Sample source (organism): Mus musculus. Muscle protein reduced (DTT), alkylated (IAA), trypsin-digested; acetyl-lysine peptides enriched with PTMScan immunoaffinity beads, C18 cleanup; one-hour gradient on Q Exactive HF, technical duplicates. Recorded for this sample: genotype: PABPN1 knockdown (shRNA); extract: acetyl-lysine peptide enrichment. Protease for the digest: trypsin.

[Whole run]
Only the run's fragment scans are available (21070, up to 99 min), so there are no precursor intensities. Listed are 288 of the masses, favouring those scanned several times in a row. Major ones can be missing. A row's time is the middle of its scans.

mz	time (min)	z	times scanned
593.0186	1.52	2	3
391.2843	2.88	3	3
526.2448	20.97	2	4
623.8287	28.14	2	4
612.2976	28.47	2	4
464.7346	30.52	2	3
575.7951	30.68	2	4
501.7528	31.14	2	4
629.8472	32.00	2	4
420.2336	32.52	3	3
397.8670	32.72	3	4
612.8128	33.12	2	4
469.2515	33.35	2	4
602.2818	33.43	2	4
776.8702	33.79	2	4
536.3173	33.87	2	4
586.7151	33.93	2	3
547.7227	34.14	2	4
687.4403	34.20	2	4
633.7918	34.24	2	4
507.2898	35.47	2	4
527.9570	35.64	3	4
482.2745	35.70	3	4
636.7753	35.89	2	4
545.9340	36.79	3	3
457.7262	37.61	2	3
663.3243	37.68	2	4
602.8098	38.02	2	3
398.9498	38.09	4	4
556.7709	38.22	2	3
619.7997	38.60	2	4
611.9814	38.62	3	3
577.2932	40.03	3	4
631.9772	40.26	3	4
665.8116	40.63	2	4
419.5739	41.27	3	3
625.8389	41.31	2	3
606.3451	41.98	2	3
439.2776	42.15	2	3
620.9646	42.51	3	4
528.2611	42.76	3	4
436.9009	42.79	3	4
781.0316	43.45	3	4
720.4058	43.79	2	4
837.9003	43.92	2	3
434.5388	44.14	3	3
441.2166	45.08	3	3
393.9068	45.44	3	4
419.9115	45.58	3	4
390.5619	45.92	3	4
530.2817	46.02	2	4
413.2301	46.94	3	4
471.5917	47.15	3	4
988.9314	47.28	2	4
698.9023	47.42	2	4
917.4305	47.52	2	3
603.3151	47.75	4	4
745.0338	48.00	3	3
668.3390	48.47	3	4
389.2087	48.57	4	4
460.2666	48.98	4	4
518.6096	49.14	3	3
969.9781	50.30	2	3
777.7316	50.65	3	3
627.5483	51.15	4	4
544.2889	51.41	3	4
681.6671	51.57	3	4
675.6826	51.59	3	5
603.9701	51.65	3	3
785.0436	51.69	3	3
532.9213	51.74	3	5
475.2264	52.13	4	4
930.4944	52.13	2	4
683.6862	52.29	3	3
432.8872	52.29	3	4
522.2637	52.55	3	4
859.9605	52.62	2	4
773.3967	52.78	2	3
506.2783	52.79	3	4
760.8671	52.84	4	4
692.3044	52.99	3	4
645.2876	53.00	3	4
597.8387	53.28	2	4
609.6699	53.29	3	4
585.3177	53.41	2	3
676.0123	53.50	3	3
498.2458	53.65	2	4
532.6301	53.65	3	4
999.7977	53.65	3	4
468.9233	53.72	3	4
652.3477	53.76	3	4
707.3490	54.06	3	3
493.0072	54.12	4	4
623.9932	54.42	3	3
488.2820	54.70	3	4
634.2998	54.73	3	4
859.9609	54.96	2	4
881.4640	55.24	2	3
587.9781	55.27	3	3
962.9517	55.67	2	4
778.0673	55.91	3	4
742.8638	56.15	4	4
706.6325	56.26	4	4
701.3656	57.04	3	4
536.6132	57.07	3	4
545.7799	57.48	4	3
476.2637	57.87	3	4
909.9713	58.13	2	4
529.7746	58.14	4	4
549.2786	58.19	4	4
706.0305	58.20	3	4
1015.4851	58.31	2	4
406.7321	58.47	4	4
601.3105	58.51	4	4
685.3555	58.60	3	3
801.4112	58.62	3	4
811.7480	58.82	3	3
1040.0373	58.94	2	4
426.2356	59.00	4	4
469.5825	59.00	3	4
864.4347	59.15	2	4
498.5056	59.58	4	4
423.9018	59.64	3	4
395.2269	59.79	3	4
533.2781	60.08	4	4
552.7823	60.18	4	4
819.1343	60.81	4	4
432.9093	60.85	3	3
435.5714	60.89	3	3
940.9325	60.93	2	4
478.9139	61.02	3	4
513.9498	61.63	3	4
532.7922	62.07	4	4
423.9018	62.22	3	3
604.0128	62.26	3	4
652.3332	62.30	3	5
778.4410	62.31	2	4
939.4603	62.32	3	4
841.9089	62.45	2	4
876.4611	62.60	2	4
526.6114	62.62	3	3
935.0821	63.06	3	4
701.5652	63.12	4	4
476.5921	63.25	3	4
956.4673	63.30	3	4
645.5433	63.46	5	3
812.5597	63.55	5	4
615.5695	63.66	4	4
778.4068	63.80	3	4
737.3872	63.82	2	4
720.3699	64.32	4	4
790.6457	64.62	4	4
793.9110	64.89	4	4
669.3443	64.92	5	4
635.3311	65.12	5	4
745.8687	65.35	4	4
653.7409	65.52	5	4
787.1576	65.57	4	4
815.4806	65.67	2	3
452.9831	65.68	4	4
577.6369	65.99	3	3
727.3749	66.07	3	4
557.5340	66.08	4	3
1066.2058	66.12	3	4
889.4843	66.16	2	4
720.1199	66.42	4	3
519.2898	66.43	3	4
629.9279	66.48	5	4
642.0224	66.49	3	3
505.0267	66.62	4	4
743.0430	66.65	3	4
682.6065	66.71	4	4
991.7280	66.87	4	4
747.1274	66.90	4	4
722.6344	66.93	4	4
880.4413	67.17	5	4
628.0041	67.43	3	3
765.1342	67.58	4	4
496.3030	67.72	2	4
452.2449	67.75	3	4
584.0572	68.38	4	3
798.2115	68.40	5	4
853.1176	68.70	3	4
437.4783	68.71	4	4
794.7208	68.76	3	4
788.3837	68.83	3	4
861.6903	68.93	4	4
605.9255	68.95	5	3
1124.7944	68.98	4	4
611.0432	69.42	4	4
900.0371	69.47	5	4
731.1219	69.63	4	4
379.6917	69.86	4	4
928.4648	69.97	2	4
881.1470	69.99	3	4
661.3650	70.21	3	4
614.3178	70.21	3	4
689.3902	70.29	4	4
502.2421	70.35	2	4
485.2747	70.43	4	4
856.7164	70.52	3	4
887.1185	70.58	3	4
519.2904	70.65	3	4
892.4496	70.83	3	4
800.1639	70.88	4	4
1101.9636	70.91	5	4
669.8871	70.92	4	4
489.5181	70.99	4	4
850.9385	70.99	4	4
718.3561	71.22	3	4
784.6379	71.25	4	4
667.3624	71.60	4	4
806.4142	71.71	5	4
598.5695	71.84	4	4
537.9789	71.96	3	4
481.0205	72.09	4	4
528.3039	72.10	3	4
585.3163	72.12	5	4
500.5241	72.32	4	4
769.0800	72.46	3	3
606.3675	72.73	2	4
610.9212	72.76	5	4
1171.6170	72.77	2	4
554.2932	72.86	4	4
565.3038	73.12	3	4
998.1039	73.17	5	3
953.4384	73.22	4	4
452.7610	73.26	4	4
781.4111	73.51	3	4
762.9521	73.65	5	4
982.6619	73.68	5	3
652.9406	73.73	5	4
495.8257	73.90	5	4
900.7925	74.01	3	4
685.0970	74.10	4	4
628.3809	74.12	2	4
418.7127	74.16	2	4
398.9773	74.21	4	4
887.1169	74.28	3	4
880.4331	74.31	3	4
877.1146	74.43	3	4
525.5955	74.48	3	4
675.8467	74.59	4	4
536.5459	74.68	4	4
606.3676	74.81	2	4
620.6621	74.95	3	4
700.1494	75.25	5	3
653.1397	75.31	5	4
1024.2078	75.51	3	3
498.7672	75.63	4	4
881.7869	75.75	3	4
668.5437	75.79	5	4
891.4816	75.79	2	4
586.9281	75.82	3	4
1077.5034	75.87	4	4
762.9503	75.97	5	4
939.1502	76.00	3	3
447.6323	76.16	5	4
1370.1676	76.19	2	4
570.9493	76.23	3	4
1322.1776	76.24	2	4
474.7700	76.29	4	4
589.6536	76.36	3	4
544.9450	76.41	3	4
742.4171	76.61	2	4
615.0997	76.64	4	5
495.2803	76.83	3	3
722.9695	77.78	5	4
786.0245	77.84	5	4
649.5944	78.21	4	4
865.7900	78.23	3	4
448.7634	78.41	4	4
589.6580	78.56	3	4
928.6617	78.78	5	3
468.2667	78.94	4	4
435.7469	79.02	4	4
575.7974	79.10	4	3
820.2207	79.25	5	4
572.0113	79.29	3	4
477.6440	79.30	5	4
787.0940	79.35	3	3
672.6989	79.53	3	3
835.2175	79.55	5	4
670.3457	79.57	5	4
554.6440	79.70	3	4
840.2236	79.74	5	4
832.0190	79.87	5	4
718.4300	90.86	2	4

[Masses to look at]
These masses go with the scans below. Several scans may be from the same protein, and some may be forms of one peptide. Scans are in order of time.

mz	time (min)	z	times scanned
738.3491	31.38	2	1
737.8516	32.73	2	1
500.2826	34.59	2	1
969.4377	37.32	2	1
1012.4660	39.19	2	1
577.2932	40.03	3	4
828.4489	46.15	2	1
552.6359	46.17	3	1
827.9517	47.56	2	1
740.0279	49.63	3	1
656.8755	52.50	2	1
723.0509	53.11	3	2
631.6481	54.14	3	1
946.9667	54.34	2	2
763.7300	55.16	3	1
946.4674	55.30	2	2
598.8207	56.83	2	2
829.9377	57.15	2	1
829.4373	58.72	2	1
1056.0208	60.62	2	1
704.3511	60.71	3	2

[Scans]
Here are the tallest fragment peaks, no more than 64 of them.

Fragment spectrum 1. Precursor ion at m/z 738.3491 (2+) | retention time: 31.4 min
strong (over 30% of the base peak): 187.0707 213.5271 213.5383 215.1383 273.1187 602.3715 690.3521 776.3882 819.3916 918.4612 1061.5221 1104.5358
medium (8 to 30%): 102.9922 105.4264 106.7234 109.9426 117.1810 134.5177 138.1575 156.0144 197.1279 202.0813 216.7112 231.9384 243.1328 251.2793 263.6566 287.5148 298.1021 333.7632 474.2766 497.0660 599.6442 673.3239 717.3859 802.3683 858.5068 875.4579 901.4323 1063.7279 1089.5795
Plausible peptides: {"ELEGEVESEQK[Carbamyl]R": "90%"}
Source protein: Myosin-2 (Myh2, G3UW82)
What each peak is: 215.1383 a2 | 243.1328 b2 | 474.2766 y3 | 673.3239 y5-NH3 | 690.3521 y5 | 802.3683 y6-NH3 | 819.3916 y6 | 901.4323 y7-NH3 | 918.4612 y7

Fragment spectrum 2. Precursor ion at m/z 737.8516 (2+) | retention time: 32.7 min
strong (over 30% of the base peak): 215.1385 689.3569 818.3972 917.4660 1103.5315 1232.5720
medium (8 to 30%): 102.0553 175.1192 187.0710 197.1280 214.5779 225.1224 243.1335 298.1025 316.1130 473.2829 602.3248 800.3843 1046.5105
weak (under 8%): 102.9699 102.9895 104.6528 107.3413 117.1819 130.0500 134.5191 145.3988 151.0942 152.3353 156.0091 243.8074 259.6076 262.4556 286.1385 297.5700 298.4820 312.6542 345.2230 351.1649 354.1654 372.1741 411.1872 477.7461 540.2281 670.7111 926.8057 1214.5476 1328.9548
Against scan 1, this peptide measures about 1.00 Da lighter. Recurring here: that scan's b2. Shifted by that mass: scan 1's y3 to 473.2829, y5 to 689.3569, y6 to 818.3972, y7 to 917.4660.
Plausible peptides: {"ELEGEVESEQK[Acetyl]R": "99%"}
Source protein: Myosin-2 (Myh2, G3UW82)
What each peak is: 102.0553 a1 | 175.1192 y1 | 187.0710 int EG | 215.1385 a2 | 225.1224 b2-H2O | 243.1335 b2 | 286.1385 int GEV | 298.1025 int EGE-H2O | 316.1130 int EGE | 345.2230 y2 | 354.1654 b3-H2O | 372.1741 b3 | 411.1872 b4-H2O | 473.2829 y3 | 540.2281 b5-H2O | 602.3248 y4 | 689.3569 y5 | 800.3843 y6-H2O | 818.3972 y6 | 917.4660 y7 | 1046.5105 y8 | 1103.5315 y9 | 1232.5720 y10

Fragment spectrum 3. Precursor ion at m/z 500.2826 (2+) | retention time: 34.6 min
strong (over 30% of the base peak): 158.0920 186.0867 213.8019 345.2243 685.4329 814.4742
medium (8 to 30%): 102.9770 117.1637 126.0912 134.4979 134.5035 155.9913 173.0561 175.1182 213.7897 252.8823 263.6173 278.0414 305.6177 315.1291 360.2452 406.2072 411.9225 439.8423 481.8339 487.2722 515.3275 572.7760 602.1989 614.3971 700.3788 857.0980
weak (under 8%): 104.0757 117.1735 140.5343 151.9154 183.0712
Plausible peptides: {"NAEAVK[Acetyl]GLR": "99%"}
Source protein: Myosin-2 (Myh2, G3UW82) (or a close relative)
What each peak is: 126.0912 imm. K(ac)-NH3 | 158.0920 a2 | 175.1182 y1 | 186.0867 b2 | 315.1291 b3 | 345.2243 y3 | 515.3275 y4 | 614.3971 y5 | 685.4329 y6 | 814.4742 y7

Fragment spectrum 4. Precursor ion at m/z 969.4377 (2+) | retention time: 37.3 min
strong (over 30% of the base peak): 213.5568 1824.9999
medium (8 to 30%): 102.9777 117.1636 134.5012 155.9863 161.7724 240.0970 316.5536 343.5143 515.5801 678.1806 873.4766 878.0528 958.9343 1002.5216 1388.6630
Plausible peptides: {"EQYEEEQESK[Acetyl]AELQR": "60%"}
Source protein: Myosin-2 (Myh2, G3UW82), if the peptide is right
What each peak is: 240.0970 b2-H2O | 873.4766 y7 | 1002.5216 y8 | 1388.6630 y11

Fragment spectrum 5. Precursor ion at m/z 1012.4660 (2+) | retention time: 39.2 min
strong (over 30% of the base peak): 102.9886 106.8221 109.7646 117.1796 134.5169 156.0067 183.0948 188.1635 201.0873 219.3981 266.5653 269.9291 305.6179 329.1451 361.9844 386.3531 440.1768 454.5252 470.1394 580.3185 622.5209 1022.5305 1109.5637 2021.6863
Plausible peptides: {"QAEEAEEQSNTNLSK[Carbamyl]FR": "35%"}
Source protein: Myosin-2 (Myh2, G3UW82), if the peptide is right
What each peak is: 329.1451 b3 | 440.1768 b4-H2O | 580.3185 y4 | 1022.5305 y8 | 1109.5637 y9

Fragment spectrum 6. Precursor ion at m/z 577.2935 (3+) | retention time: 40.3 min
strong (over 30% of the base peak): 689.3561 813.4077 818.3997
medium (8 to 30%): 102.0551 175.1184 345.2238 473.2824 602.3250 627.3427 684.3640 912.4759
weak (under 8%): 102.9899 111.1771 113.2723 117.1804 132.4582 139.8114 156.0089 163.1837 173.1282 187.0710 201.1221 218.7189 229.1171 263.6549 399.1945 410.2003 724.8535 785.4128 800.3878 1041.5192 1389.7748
Compared with scan 2, this peptide measures about 255.17 Da heavier. The peaks in common include scan 2's y1, y2, y3, y4, y5 and y6. Moved by the same mass: scan 2's b3 to 627.3427 (b5 here).
Plausible peptides: {"VRELEGEVESEQK[Acetyl]R": "99%"}
Source protein: Myosin-2 (Myh2, G3UW82)
What each peak is: 102.0551 imm. E | 175.1184 y1 | 187.0710 int EG | 201.1221 int EV-CO | 229.1171 int EV | 345.2238 y2 | 473.2824 y3 | 602.3250 y4 | 627.3427 b5 | 684.3640 b6 | 689.3561 y5 | 785.4128 a7 | 800.3878 y6-H2O | 813.4077 b7 | 818.3997 y6 | 912.4759 b8 | 1041.5192 b9

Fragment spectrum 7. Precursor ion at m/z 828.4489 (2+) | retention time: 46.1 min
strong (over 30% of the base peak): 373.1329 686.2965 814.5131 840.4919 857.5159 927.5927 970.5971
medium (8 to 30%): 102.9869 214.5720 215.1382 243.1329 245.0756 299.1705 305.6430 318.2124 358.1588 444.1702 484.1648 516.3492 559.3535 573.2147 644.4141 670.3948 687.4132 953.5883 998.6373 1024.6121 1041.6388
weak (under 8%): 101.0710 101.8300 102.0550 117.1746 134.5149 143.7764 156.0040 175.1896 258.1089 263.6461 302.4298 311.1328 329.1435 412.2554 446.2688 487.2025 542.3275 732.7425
Plausible peptides: {"IEDEQAIGIQLQK[Carbamyl]K": "85%", "IEDEQAIGIQLQKK[Carbamyl]": "5%"}
Positional isomers that this scan does not fully resolve.
Source protein: Myosin-2 (Myh2, G3UW82)
What each peak is, assuming the first: 101.0710 imm. Q | 102.0550 imm. E | 215.1382 a2 | 243.1329 b2 | 245.0756 int ED | 258.1089 int EQ | 299.1705 int GIQ | 311.1328 int EQA-H2O | 318.2124 y2 | 329.1435 int EQA | 358.1588 b3 | 373.1329 int DEQ | 412.2554 int IGIQ | 444.1702 int DEQA | 446.2688 y3 | 487.2025 b4 | 542.3275 y4-NH3 | 559.3535 y4 | 686.2965 b6 | 687.4132 y5 | 840.4919 y7-NH3 | 857.5159 y7 | 970.5971 y8 | 1024.6121 y9-NH3 | 1041.6388 y9

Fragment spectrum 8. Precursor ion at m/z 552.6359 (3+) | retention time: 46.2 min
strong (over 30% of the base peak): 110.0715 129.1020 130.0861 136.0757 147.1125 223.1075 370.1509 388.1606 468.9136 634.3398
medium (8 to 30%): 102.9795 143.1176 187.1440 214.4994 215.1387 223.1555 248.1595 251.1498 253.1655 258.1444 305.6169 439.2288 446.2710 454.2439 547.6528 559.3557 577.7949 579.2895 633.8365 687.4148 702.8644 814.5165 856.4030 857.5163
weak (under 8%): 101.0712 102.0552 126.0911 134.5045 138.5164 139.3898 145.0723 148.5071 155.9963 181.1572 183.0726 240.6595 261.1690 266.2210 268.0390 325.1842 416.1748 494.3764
Plausible peptides: {"IEDEQAIGIQLQK[Carbamyl]K": "40%"}
Source protein: Myosin-2 (Myh2, G3UW82), if the peptide is right
What each peak is: 101.0712 imm. Q | 102.0552 imm. E | 129.1020 y1-H2O | 130.0861 y1-NH3 | 147.1125 y1 | 215.1387 a2 | 446.2710 y3 | 559.3557 y4 | 687.4148 y5 | 856.4030 b8 | 857.5163 y7

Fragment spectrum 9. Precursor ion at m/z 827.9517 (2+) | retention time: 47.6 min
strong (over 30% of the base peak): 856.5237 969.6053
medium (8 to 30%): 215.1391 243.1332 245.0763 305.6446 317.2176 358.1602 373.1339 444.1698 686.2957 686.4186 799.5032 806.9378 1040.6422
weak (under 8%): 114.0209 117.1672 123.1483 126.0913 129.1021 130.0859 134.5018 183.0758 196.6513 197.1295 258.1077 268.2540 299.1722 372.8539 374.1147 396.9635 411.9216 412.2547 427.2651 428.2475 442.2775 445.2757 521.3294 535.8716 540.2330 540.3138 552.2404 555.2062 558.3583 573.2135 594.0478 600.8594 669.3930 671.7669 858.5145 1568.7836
Compared with scan 7, this peptide measures about 0.99 Da lighter. Recurring here: that scan's b2, b3 and b6. Shifted by that mass: that scan's y2 to 317.2176, y3 to 445.2757, y4 to 558.3583, y5 to 686.4186, y7 to 856.5237.
Plausible peptides: {"IEDEQAIGIQLQK[Acetyl]K": "99%"}
Source protein: Myosin-2 (Myh2, G3UW82)
What each peak is: 126.0913 imm. K(ac)-NH3 | 129.1021 y1-H2O | 130.0859 y1-NH3 | 215.1391 a2 | 243.1332 b2 | 245.0763 int ED | 258.1077 int EQ | 299.1722 int QK[Acetyl] | 317.2176 y2 | 358.1602 b3 | 373.1339 int DEQ | 412.2547 int LQK[Acetyl] | 427.2651 y3-H2O | 428.2475 y3-NH3 | 444.1698 int DEQA | 445.2757 y3 | 540.3138 int QLQK[Acetyl] | 558.3583 y4 | 669.3930 y5-NH3 | 686.2957 b6 | 686.4186 y5 | 799.5032 y6 | 856.5237 y7 | 969.6053 y8 | 1040.6422 y9

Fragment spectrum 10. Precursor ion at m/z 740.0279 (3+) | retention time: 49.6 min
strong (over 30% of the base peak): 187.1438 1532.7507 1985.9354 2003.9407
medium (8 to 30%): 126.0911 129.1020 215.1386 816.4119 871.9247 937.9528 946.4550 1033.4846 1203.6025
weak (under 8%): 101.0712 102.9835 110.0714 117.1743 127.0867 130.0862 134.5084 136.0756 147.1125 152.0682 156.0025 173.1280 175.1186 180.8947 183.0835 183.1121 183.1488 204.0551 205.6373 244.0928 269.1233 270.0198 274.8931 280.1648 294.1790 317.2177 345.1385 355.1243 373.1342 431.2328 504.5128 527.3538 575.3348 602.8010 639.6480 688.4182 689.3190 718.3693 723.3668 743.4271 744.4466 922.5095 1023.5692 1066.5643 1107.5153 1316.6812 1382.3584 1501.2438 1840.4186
Plausible peptides: {"TLEDQVSELK[Acetyl]SKEEEQQR": "99%"}
Source protein: Myosin-2 (Myh2, G3UW82) (or a close relative)
What each peak is: 101.0712 imm. Q | 126.0911 imm. K(ac)-NH3 | 175.1186 y1 | 187.1438 a2 | 215.1386 b2 | 244.0928 int DQ | 355.1243 int EDQ-H2O | 373.1342 int EDQ | 431.2328 y3 | 689.3190 y5 | 723.3668 y11++ | 816.4119 y13++ | 871.9247 y14-NH3++ | 937.9528 y15++ | 946.4550 y7 | 1033.4846 y8 | 1203.6025 y9 | 1316.6812 y10 | 1532.7507 y12 | 1985.9354 y16-H2O | 2003.9407 y16

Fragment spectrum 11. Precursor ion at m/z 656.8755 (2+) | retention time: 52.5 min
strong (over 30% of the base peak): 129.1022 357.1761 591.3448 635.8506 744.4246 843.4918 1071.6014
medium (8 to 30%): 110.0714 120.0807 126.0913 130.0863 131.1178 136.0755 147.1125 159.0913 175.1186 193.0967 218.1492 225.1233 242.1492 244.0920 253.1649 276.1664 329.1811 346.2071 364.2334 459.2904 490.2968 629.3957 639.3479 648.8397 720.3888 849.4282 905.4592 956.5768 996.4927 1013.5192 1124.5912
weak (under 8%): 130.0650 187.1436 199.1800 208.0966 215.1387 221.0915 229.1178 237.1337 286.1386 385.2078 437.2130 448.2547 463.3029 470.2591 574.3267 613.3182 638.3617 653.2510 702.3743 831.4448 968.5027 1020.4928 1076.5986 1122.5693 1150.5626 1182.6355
Plausible peptides: {"LQDLVDK[Acetyl]LQAK": "99%"}
Source protein: Myosin-2 (Myh2, G3UW82) (or a close relative)
What each peak is: 126.0913 imm. K(ac)-NH3 | 129.1022 y1-H2O | 130.0863 y1-NH3 | 147.1125 y1 | 218.1492 y2 | 225.1233 b2-NH3 | 242.1492 b2 | 329.1811 a3 | 346.2071 y3 | 357.1761 b3 | 385.2078 int VDK[Acetyl] | 459.2904 y4 | 470.2591 b4 | 629.3957 y5 | 744.4246 y6 | 843.4918 y7 | 956.5768 y8 | 1071.6014 y9 | 1182.6355 y10-NH3

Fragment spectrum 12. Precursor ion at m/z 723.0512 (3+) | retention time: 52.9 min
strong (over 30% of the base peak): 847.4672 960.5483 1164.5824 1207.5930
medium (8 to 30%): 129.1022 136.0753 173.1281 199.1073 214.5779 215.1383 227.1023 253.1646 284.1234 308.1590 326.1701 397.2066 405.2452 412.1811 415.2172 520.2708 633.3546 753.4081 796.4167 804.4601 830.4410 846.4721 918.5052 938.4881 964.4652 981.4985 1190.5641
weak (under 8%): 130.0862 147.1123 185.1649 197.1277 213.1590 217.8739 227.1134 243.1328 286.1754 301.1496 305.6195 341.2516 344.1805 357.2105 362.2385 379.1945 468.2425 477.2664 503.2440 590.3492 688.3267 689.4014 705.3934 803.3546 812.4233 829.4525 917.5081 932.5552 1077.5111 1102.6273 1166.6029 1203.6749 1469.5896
Plausible peptides: {"YKVLNASAIPEGQYIDSK[Carbamyl]K": "85%"}
Source protein: Myosin-2 (Myh2, G3UW82)
What each peak is: 129.1022 y1-H2O | 130.0862 y1-NH3 | 136.0753 imm. Y | 147.1123 y1 | 185.1649 int VL-CO | 199.1073 int PE-CO | 213.1590 int VL | 227.1023 int PE | 284.1234 int PEG | 341.2516 int KVL | 397.2066 int IPEG | 405.2452 y3 | 412.1811 int PEGQ | 503.2440 y4-NH3 | 520.2708 y4 | 633.3546 y5 | 688.3267 int PEGQYI | 689.4014 b6 | 796.4167 y6 | 829.4525 b8-H2O | 830.4410 b8-NH3 | 847.4672 b8 | 932.5552 a9 | 938.4881 y17++ | 960.5483 b9 | 964.4652 y8-NH3 | 981.4985 y8 | 1190.5641 y10-NH3 | 1207.5930 y10

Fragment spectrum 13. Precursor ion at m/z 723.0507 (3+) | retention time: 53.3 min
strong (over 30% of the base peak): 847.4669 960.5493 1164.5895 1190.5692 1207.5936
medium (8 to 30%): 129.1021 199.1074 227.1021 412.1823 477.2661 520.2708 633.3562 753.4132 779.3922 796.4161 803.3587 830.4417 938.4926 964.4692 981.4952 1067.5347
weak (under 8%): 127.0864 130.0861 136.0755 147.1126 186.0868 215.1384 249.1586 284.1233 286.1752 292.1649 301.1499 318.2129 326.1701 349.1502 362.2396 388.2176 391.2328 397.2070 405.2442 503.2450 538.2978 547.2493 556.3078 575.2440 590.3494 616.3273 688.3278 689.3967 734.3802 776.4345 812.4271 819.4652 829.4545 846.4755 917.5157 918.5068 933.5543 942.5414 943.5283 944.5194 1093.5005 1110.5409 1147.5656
The same precursor as scan 12 and at about the same time. Recurring here: that scan's y1, y3, y4, y5, y6, y8, y10 and y17++.
Plausible peptides: {"YKVLNASAIPEGQYIDSK[Carbamyl]K": "90%"}
Source protein: Myosin-2 (Myh2, G3UW82)
What each peak is: 129.1021 y1-H2O | 130.0861 y1-NH3 | 136.0755 imm. Y | 147.1126 y1 | 186.0868 int NA | 199.1074 int PE-CO | 227.1021 int PE | 284.1233 int PEG | 292.1649 b2 | 318.2129 y2 | 349.1502 int GQY | 388.2176 y3-NH3 | 391.2328 b3 | 397.2070 int IPEG | 405.2442 y3 | 412.1823 int PEGQ | 503.2450 y4-NH3 | 520.2708 y4 | 575.2440 int PEGQY | 616.3273 y5-NH3 | 633.3562 y5 | 688.3278 int PEGQYI | 689.3967 b6 | 776.4345 b7 | 779.3922 y6-NH3 | 796.4161 y6 | 819.4652 a8 | 829.4545 b8-H2O | 830.4417 b8-NH3 | 847.4669 b8 | 938.4926 y17++ | 942.5414 b9-H2O | 943.5283 b9-NH3 | 960.5493 b9 | 964.4692 y8-NH3 | 981.4952 y8 | 1110.5409 y9 | 1190.5692 y10-NH3 | 1207.5936 y10

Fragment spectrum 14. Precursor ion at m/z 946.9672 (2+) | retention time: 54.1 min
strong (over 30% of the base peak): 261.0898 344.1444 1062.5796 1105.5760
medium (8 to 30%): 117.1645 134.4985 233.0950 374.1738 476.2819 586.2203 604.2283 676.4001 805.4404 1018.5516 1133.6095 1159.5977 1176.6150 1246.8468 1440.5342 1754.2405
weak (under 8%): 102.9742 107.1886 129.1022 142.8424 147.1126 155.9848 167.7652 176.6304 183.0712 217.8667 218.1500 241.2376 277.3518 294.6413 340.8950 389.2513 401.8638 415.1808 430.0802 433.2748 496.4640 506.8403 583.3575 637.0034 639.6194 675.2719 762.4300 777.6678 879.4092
Plausible peptides: {"MEIDDLASNVETVSK[Carbamyl]AK": "90%"}
Source protein: Myosin-2 (Myh2, G3UW82)
What each peak is: 129.1022 y1-H2O | 147.1126 y1 | 218.1500 y2 | 233.0950 a2 | 261.0898 b2 | 344.1444 int IDD | 374.1738 b3 | 389.2513 y3 | 415.1808 int DDLA | 476.2819 y4 | 586.2203 b5-H2O | 604.2283 b5 | 676.4001 y6 | 805.4404 y7 | 1018.5516 y9 | 1105.5760 y10 | 1159.5977 y11-NH3 | 1176.6150 y11

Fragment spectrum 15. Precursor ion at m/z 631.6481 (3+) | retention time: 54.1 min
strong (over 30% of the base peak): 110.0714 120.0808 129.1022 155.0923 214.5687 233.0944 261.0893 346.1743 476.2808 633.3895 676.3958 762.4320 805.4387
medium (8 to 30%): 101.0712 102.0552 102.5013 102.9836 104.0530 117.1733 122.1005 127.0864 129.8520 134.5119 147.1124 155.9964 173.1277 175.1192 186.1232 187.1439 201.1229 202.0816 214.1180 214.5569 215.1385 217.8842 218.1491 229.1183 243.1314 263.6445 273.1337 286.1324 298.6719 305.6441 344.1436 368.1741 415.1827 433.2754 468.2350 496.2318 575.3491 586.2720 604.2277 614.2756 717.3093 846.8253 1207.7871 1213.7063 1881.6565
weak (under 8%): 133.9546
Same neutral mass as scan 14, at another charge and at about the same time. Shared peaks include scan 14's b2, b5, y1, y2, y4, y6 and y7.
Plausible peptides: {"MEIDDLASNVETVSK[Carbamyl]AK": "90%"}
Source protein: Myosin-2 (Myh2, G3UW82)
What each peak is: 102.0552 imm. E | 104.0530 imm. M | 129.1022 y1-H2O | 147.1124 y1 | 201.1229 y2-NH3 | 218.1491 y2 | 233.0944 a2 | 261.0893 b2 | 344.1436 int IDD | 346.1743 a3 | 415.1827 int DDLA | 476.2808 y4 | 575.3491 y5 | 604.2277 b5 | 676.3958 y6 | 717.3093 b6 | 805.4387 y7

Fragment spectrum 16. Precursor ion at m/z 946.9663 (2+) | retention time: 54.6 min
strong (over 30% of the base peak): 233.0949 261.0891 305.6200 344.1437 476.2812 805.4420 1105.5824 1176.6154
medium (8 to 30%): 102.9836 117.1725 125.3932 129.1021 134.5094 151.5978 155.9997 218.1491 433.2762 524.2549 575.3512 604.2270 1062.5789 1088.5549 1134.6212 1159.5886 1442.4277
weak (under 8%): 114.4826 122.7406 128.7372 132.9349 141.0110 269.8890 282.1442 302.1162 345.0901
Same precursor as scan 14 and at about the same time. Shared peaks include that scan's b2, b5, y2, y4, y7, y10 and y11.
Plausible peptides: {"MEIDDLASNVETVSK[Carbamyl]AK": "90%"}
Source protein: Myosin-2 (Myh2, G3UW82)
What each peak is: 129.1021 y1-H2O | 218.1491 y2 | 233.0949 a2 | 261.0891 b2 | 344.1437 int IDD | 476.2812 y4 | 575.3512 y5 | 604.2270 b5 | 805.4420 y7 | 1088.5549 y10-NH3 | 1105.5824 y10 | 1159.5886 y11-NH3 | 1176.6154 y11

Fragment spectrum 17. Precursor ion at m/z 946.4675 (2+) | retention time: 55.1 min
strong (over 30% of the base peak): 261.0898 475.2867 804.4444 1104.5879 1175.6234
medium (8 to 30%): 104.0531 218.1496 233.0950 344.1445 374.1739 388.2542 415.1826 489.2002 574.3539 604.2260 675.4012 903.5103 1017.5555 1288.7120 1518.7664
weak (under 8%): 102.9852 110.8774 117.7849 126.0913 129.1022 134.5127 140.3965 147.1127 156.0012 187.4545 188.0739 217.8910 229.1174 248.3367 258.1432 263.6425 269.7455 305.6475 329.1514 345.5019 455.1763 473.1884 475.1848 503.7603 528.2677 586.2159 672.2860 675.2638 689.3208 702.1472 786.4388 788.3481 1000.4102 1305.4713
Against scan 16, the neutral mass is about 1.00 Da lighter. Shared peaks include that scan's b2, b5 and y2. Moved by the same mass: scan 16's y4 to 475.2867, y5 to 574.3539, y7 to 804.4444, y10 to 1104.5879, y11 to 1175.6234.
Plausible peptides: {"MEIDDLASNVETVSK[Acetyl]AK": "99%"}
Source protein: Myosin-2 (Myh2, G3UW82)
What each peak is: 104.0531 imm. M | 126.0913 imm. K(ac)-NH3 | 129.1022 y1-H2O | 147.1127 y1 | 218.1496 y2 | 229.1174 int ID | 233.0950 a2 | 258.1432 int SK[Acetyl] | 261.0898 b2 | 344.1445 int IDD | 374.1739 b3 | 388.2542 y3 | 415.1826 int DDLA | 473.1884 int EIDD | 475.2867 y4 | 489.2002 b4 | 574.3539 y5 | 586.2159 b5-H2O | 604.2260 b5 | 675.4012 y6 | 786.4388 y7-H2O | 788.3481 b7 | 804.4444 y7 | 903.5103 y8 | 1017.5555 y9 | 1104.5879 y10 | 1175.6234 y11 | 1288.7120 y12 | 1518.7664 y14

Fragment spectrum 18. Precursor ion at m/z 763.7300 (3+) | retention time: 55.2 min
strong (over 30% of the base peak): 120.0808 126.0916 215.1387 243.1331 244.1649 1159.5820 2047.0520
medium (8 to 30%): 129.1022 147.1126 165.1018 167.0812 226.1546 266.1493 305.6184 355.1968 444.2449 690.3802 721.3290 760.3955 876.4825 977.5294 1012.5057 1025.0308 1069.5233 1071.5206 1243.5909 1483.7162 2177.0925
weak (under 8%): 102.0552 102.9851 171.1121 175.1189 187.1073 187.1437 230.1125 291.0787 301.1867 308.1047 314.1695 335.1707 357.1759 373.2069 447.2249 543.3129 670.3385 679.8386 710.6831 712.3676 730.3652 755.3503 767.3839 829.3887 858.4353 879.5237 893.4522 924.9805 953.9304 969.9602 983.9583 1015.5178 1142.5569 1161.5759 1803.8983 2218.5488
Plausible peptides: {"IEAQNRPFDAK[Acetyl]TSVFVAEPK": "99%"}
Source protein: Myosin-2 (Myh2, G3UW82)
What each peak is: 102.0552 imm. E | 120.0808 imm. F | 126.0916 imm. K(ac)-NH3 | 129.1022 y1-H2O | 147.1126 y1 | 171.1121 int VA | 187.1073 y3++ | 215.1387 a2 | 226.1546 y2-H2O | 243.1331 b2 | 244.1649 y2 | 314.1695 b3 | 355.1968 y3-H2O | 357.1759 int DAK[Acetyl] | 373.2069 y3 | 444.2449 y4 | 447.2249 int FVAE | 543.3129 y5 | 690.3802 y6 | 712.3676 b6 | 876.4825 y8 | 977.5294 y9 | 1015.5178 y18-NH3++ | 1071.5206 b9 | 1142.5569 b10 | 1483.7162 b13-NH3 | 2047.0520 y18

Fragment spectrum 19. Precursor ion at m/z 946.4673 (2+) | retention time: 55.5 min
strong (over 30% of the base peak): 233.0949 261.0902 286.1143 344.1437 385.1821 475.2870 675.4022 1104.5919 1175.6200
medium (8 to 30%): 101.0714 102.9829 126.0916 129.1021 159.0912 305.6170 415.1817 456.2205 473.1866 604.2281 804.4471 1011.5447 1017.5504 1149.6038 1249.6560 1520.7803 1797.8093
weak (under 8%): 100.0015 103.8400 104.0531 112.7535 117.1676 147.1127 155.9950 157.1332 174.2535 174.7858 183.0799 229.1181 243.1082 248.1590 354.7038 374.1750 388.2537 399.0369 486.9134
Same precursor as scan 17 and at about the same time. Recurring here: scan 17's y1, y3, y4, y6, y7, y9, y10 and y11.
Plausible peptides: {"MEIDDLASNVETVSK[Acetyl]AK": "98%"}
Source protein: Myosin-2 (Myh2, G3UW82)
What each peak is: 104.0531 imm. M | 126.0916 imm. K(ac)-NH3 | 129.1021 y1-H2O | 147.1127 y1 | 229.1181 int ID | 233.0949 a2 | 261.0902 b2 | 344.1437 int IDD | 374.1750 b3 | 388.2537 y3 | 415.1817 int DDLA | 473.1866 int EIDD | 475.2870 y4 | 604.2281 b5 | 675.4022 y6 | 804.4471 y7 | 1017.5504 y9 | 1104.5919 y10 | 1175.6200 y11

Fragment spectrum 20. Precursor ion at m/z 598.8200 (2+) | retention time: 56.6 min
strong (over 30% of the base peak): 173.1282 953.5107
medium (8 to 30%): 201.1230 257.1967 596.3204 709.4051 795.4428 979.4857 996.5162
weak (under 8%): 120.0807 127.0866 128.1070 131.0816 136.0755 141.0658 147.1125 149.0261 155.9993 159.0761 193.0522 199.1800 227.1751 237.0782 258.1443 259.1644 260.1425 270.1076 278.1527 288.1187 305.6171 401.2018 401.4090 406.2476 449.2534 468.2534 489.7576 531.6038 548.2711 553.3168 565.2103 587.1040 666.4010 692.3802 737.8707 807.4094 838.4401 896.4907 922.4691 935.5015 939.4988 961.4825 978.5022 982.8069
Plausible peptides: {"SLGTELFK[Carbamyl]MK": "90%"}
Source protein: Myosin-2 (Myh2, G3UW82)
What each peak is: 120.0807 imm. F | 131.0816 int GT-CO | 141.0658 int GT-H2O | 147.1125 y1 | 159.0761 int GT | 173.1282 a2 | 201.1230 b2 | 258.1443 b3 | 260.1425 y2-H2O | 270.1076 int GTE-H2O | 278.1527 y2 | 288.1187 int GTE | 401.2018 int LGTE | 449.2534 y3 | 489.7576 y8-H2O++ | 596.3204 y4 | 692.3802 y5-NH3 | 709.4051 y5 | 838.4401 y6 | 922.4691 y7-NH3 | 939.4988 y7 | 978.5022 y8-H2O | 979.4857 y8-NH3 | 996.5162 y8

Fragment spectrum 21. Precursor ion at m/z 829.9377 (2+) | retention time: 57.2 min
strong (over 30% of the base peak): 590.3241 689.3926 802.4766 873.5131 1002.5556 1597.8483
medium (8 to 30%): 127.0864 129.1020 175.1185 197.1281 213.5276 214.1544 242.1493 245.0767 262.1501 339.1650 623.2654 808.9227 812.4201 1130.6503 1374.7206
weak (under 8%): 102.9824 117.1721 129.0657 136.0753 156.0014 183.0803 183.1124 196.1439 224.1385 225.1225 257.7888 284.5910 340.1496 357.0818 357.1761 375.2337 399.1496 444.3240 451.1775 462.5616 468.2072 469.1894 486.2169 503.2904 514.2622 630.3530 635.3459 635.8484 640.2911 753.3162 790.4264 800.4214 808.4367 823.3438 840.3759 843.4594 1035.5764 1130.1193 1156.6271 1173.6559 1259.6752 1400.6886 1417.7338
Plausible peptides: {"QLDEK[Acetyl]EALVSQLSR picked at isotope +1": "99%"}
Source protein: Myosin-2 (Myh2, G3UW82)
What each peak is: 175.1185 y1 | 214.1544 a2 | 224.1385 b2-H2O | 225.1225 b2-NH3 | 242.1493 b2 | 245.0767 int DE | 262.1501 y2 | 339.1650 b3-H2O | 340.1496 b3-NH3 | 357.1761 b3 | 375.2337 y3 | 468.2072 b4-H2O | 469.1894 b4-NH3 | 486.2169 b4 | 503.2904 y4 | 590.3241 y5 | 689.3926 y6 | 802.4766 y7 | 873.5131 y8 | 1002.5556 y9

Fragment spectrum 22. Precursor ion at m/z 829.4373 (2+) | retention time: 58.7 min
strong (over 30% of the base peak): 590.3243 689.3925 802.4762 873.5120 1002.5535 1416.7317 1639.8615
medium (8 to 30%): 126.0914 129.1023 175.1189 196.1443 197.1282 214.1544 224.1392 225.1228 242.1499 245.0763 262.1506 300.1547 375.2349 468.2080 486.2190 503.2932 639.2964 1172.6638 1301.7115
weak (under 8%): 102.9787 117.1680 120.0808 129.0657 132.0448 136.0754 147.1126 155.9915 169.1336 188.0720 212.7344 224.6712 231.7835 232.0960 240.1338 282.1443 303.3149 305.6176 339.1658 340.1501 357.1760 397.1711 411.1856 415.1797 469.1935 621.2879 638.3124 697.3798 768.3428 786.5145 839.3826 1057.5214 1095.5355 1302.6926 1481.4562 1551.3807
Plausible peptides: {"QLDEK[Acetyl]EALVSQLSR": "99%"}
Source protein: Myosin-2 (Myh2, G3UW82)
What each peak is: 126.0914 imm. K(ac)-NH3 | 175.1189 y1 | 214.1544 a2 | 224.1392 b2-H2O | 225.1228 b2-NH3 | 242.1499 b2 | 245.0763 int DE | 262.1506 y2 | 282.1443 int EK[Acetyl]-H2O | 300.1547 int EK[Acetyl] | 339.1658 b3-H2O | 340.1501 b3-NH3 | 357.1760 b3 | 375.2349 y3 | 397.1711 int DEK[Acetyl]-H2O | 415.1797 int DEK[Acetyl] | 468.2080 b4-H2O | 469.1935 b4-NH3 | 486.2190 b4 | 503.2932 y4 | 590.3243 y5 | 638.3124 b5-H2O | 639.2964 b5-NH3 | 689.3925 y6 | 768.3428 b6-NH3 | 802.4762 y7 | 839.3826 b7-NH3 | 873.5120 y8 | 1002.5535 y9 | 1172.6638 y10 | 1301.7115 y11 | 1416.7317 y12

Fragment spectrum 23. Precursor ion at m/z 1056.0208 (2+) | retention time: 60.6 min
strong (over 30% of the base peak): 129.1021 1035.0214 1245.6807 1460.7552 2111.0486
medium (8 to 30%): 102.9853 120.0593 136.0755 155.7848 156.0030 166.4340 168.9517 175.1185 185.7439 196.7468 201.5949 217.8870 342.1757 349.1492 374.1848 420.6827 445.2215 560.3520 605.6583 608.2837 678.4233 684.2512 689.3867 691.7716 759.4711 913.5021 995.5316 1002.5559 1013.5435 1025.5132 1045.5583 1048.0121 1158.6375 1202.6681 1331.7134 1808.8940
Plausible peptides: {"MKNAYEESLDQLETLK[Carbamyl]R": "85%"}
Source protein: Myosin-2 (Myh2, G3UW82)
What each peak is: 136.0755 imm. Y | 175.1185 y1 | 349.1492 int NAY | 374.1848 b3 | 445.2215 b4 | 560.3520 y4 | 608.2837 b5 | 689.3867 y5 | 913.5021 y7-NH3 | 1045.5583 y8 | 1158.6375 y9 | 1245.6807 y10 | 2111.0486 precursor

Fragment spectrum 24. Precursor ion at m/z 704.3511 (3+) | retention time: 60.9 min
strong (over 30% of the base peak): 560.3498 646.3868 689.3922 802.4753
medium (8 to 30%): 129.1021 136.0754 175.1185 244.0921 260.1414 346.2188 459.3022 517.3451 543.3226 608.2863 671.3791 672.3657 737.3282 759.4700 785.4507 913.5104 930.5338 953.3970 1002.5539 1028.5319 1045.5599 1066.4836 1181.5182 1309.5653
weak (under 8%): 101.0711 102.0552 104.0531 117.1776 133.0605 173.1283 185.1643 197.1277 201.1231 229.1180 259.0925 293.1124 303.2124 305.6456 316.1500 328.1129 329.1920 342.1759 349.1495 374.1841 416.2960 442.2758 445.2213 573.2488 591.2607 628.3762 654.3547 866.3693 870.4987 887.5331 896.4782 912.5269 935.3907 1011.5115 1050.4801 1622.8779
Same neutral mass as scan 23, in a different charge state and at about the same time. Recurring here: scan 23's b3, b4, b5, y1, y4, y5 and y8.
Plausible peptides: {"MKNAYEESLDQLETLK[Carbamyl]R": "90%"}
Source protein: Myosin-2 (Myh2, G3UW82)
What each peak is: 101.0711 imm. Q | 102.0552 imm. E | 104.0531 imm. M | 136.0754 imm. Y | 173.1283 int SL-CO | 175.1185 y1 | 201.1231 int SL | 229.1180 int LD | 244.0921 int DQ | 259.0925 int EE | 260.1414 b2 | 293.1124 int YE | 316.1500 int SLD | 329.1920 y2-NH3 | 346.2188 y2 | 349.1495 int NAY | 374.1841 b3 | 442.2758 y3-NH3 | 445.2213 b4 | 459.3022 y3 | 543.3226 y4-NH3 | 560.3498 y4 | 591.2607 b10++ | 608.2863 b5 | 671.3791 y5-H2O | 672.3657 y5-NH3 | 689.3922 y5 | 737.3282 b6 | 785.4507 y6-NH3 | 802.4753 y6 | 866.3693 b7 | 912.5269 y7-H2O | 913.5104 y7-NH3 | 930.5338 y7 | 935.3907 b8-H2O | 953.3970 b8 | 1028.5319 y8-NH3 | 1045.5599 y8 | 1066.4836 b9 | 1181.5182 b10 | 1309.5653 b11

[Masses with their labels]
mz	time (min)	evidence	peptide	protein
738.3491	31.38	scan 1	ELEGEVESEQK[Carbamyl]R	Myh2
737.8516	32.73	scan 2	ELEGEVESEQK[Acetyl]R	Myh2
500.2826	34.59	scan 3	NAEAVK[Acetyl]GLR	Myh2 (or a close relative)
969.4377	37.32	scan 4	EQYEEEQESK[Acetyl]AELQR (uncertain)	Myh2, if the peptide is right
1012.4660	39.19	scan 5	QAEEAEEQSNTNLSK[Carbamyl]FR (only a guess)	Myh2, if the peptide is right
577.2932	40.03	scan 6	VRELEGEVESEQK[Acetyl]R	Myh2
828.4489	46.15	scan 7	IEDEQAIGIQLQK[Carbamyl]K (site uncertain)	Myh2
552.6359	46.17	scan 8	IEDEQAIGIQLQK[Carbamyl]K (only a guess)	Myh2, if the peptide is right
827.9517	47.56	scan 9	IEDEQAIGIQLQK[Acetyl]K	Myh2
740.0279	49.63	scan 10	TLEDQVSELK[Acetyl]SKEEEQQR	Myh2 (or a close relative)
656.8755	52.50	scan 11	LQDLVDK[Acetyl]LQAK	Myh2 (or a close relative)
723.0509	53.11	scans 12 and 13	YKVLNASAIPEGQYIDSK[Carbamyl]K	Myh2
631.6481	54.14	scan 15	MEIDDLASNVETVSK[Carbamyl]AK	Myh2
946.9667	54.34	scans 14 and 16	MEIDDLASNVETVSK[Carbamyl]AK	Myh2
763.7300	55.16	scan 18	IEAQNRPFDAK[Acetyl]TSVFVAEPK	Myh2
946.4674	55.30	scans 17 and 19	MEIDDLASNVETVSK[Acetyl]AK	Myh2
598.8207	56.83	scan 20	SLGTELFK[Carbamyl]MK	Myh2
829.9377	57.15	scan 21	QLDEK[Acetyl]EALVSQLSR picked at isotope +1	Myh2
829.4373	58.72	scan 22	QLDEK[Acetyl]EALVSQLSR	Myh2
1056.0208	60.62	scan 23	MKNAYEESLDQLETLK[Carbamyl]R	Myh2
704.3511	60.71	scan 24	MKNAYEESLDQLETLK[Carbamyl]R	Myh2

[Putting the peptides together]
- Scans 1, 2, 3, 6, 7, 9, 10, 11, 12, 13, 14, 15, 16, 17, 18, 19, 20, 21, 22, 23 and 24: 12 peptides of Myosin-2 (Myh2, G3UW82). These scans cover residues 25-44, 729-747, 1101-1114, 1233-1249, 1258-1275, 1297-1310, 1483-1507, 1826-1848 and 1871-1881 of its 1942 residues. 3 of the peptides could also come from a close relative. Scans 4, 5 and 8 may belong here too.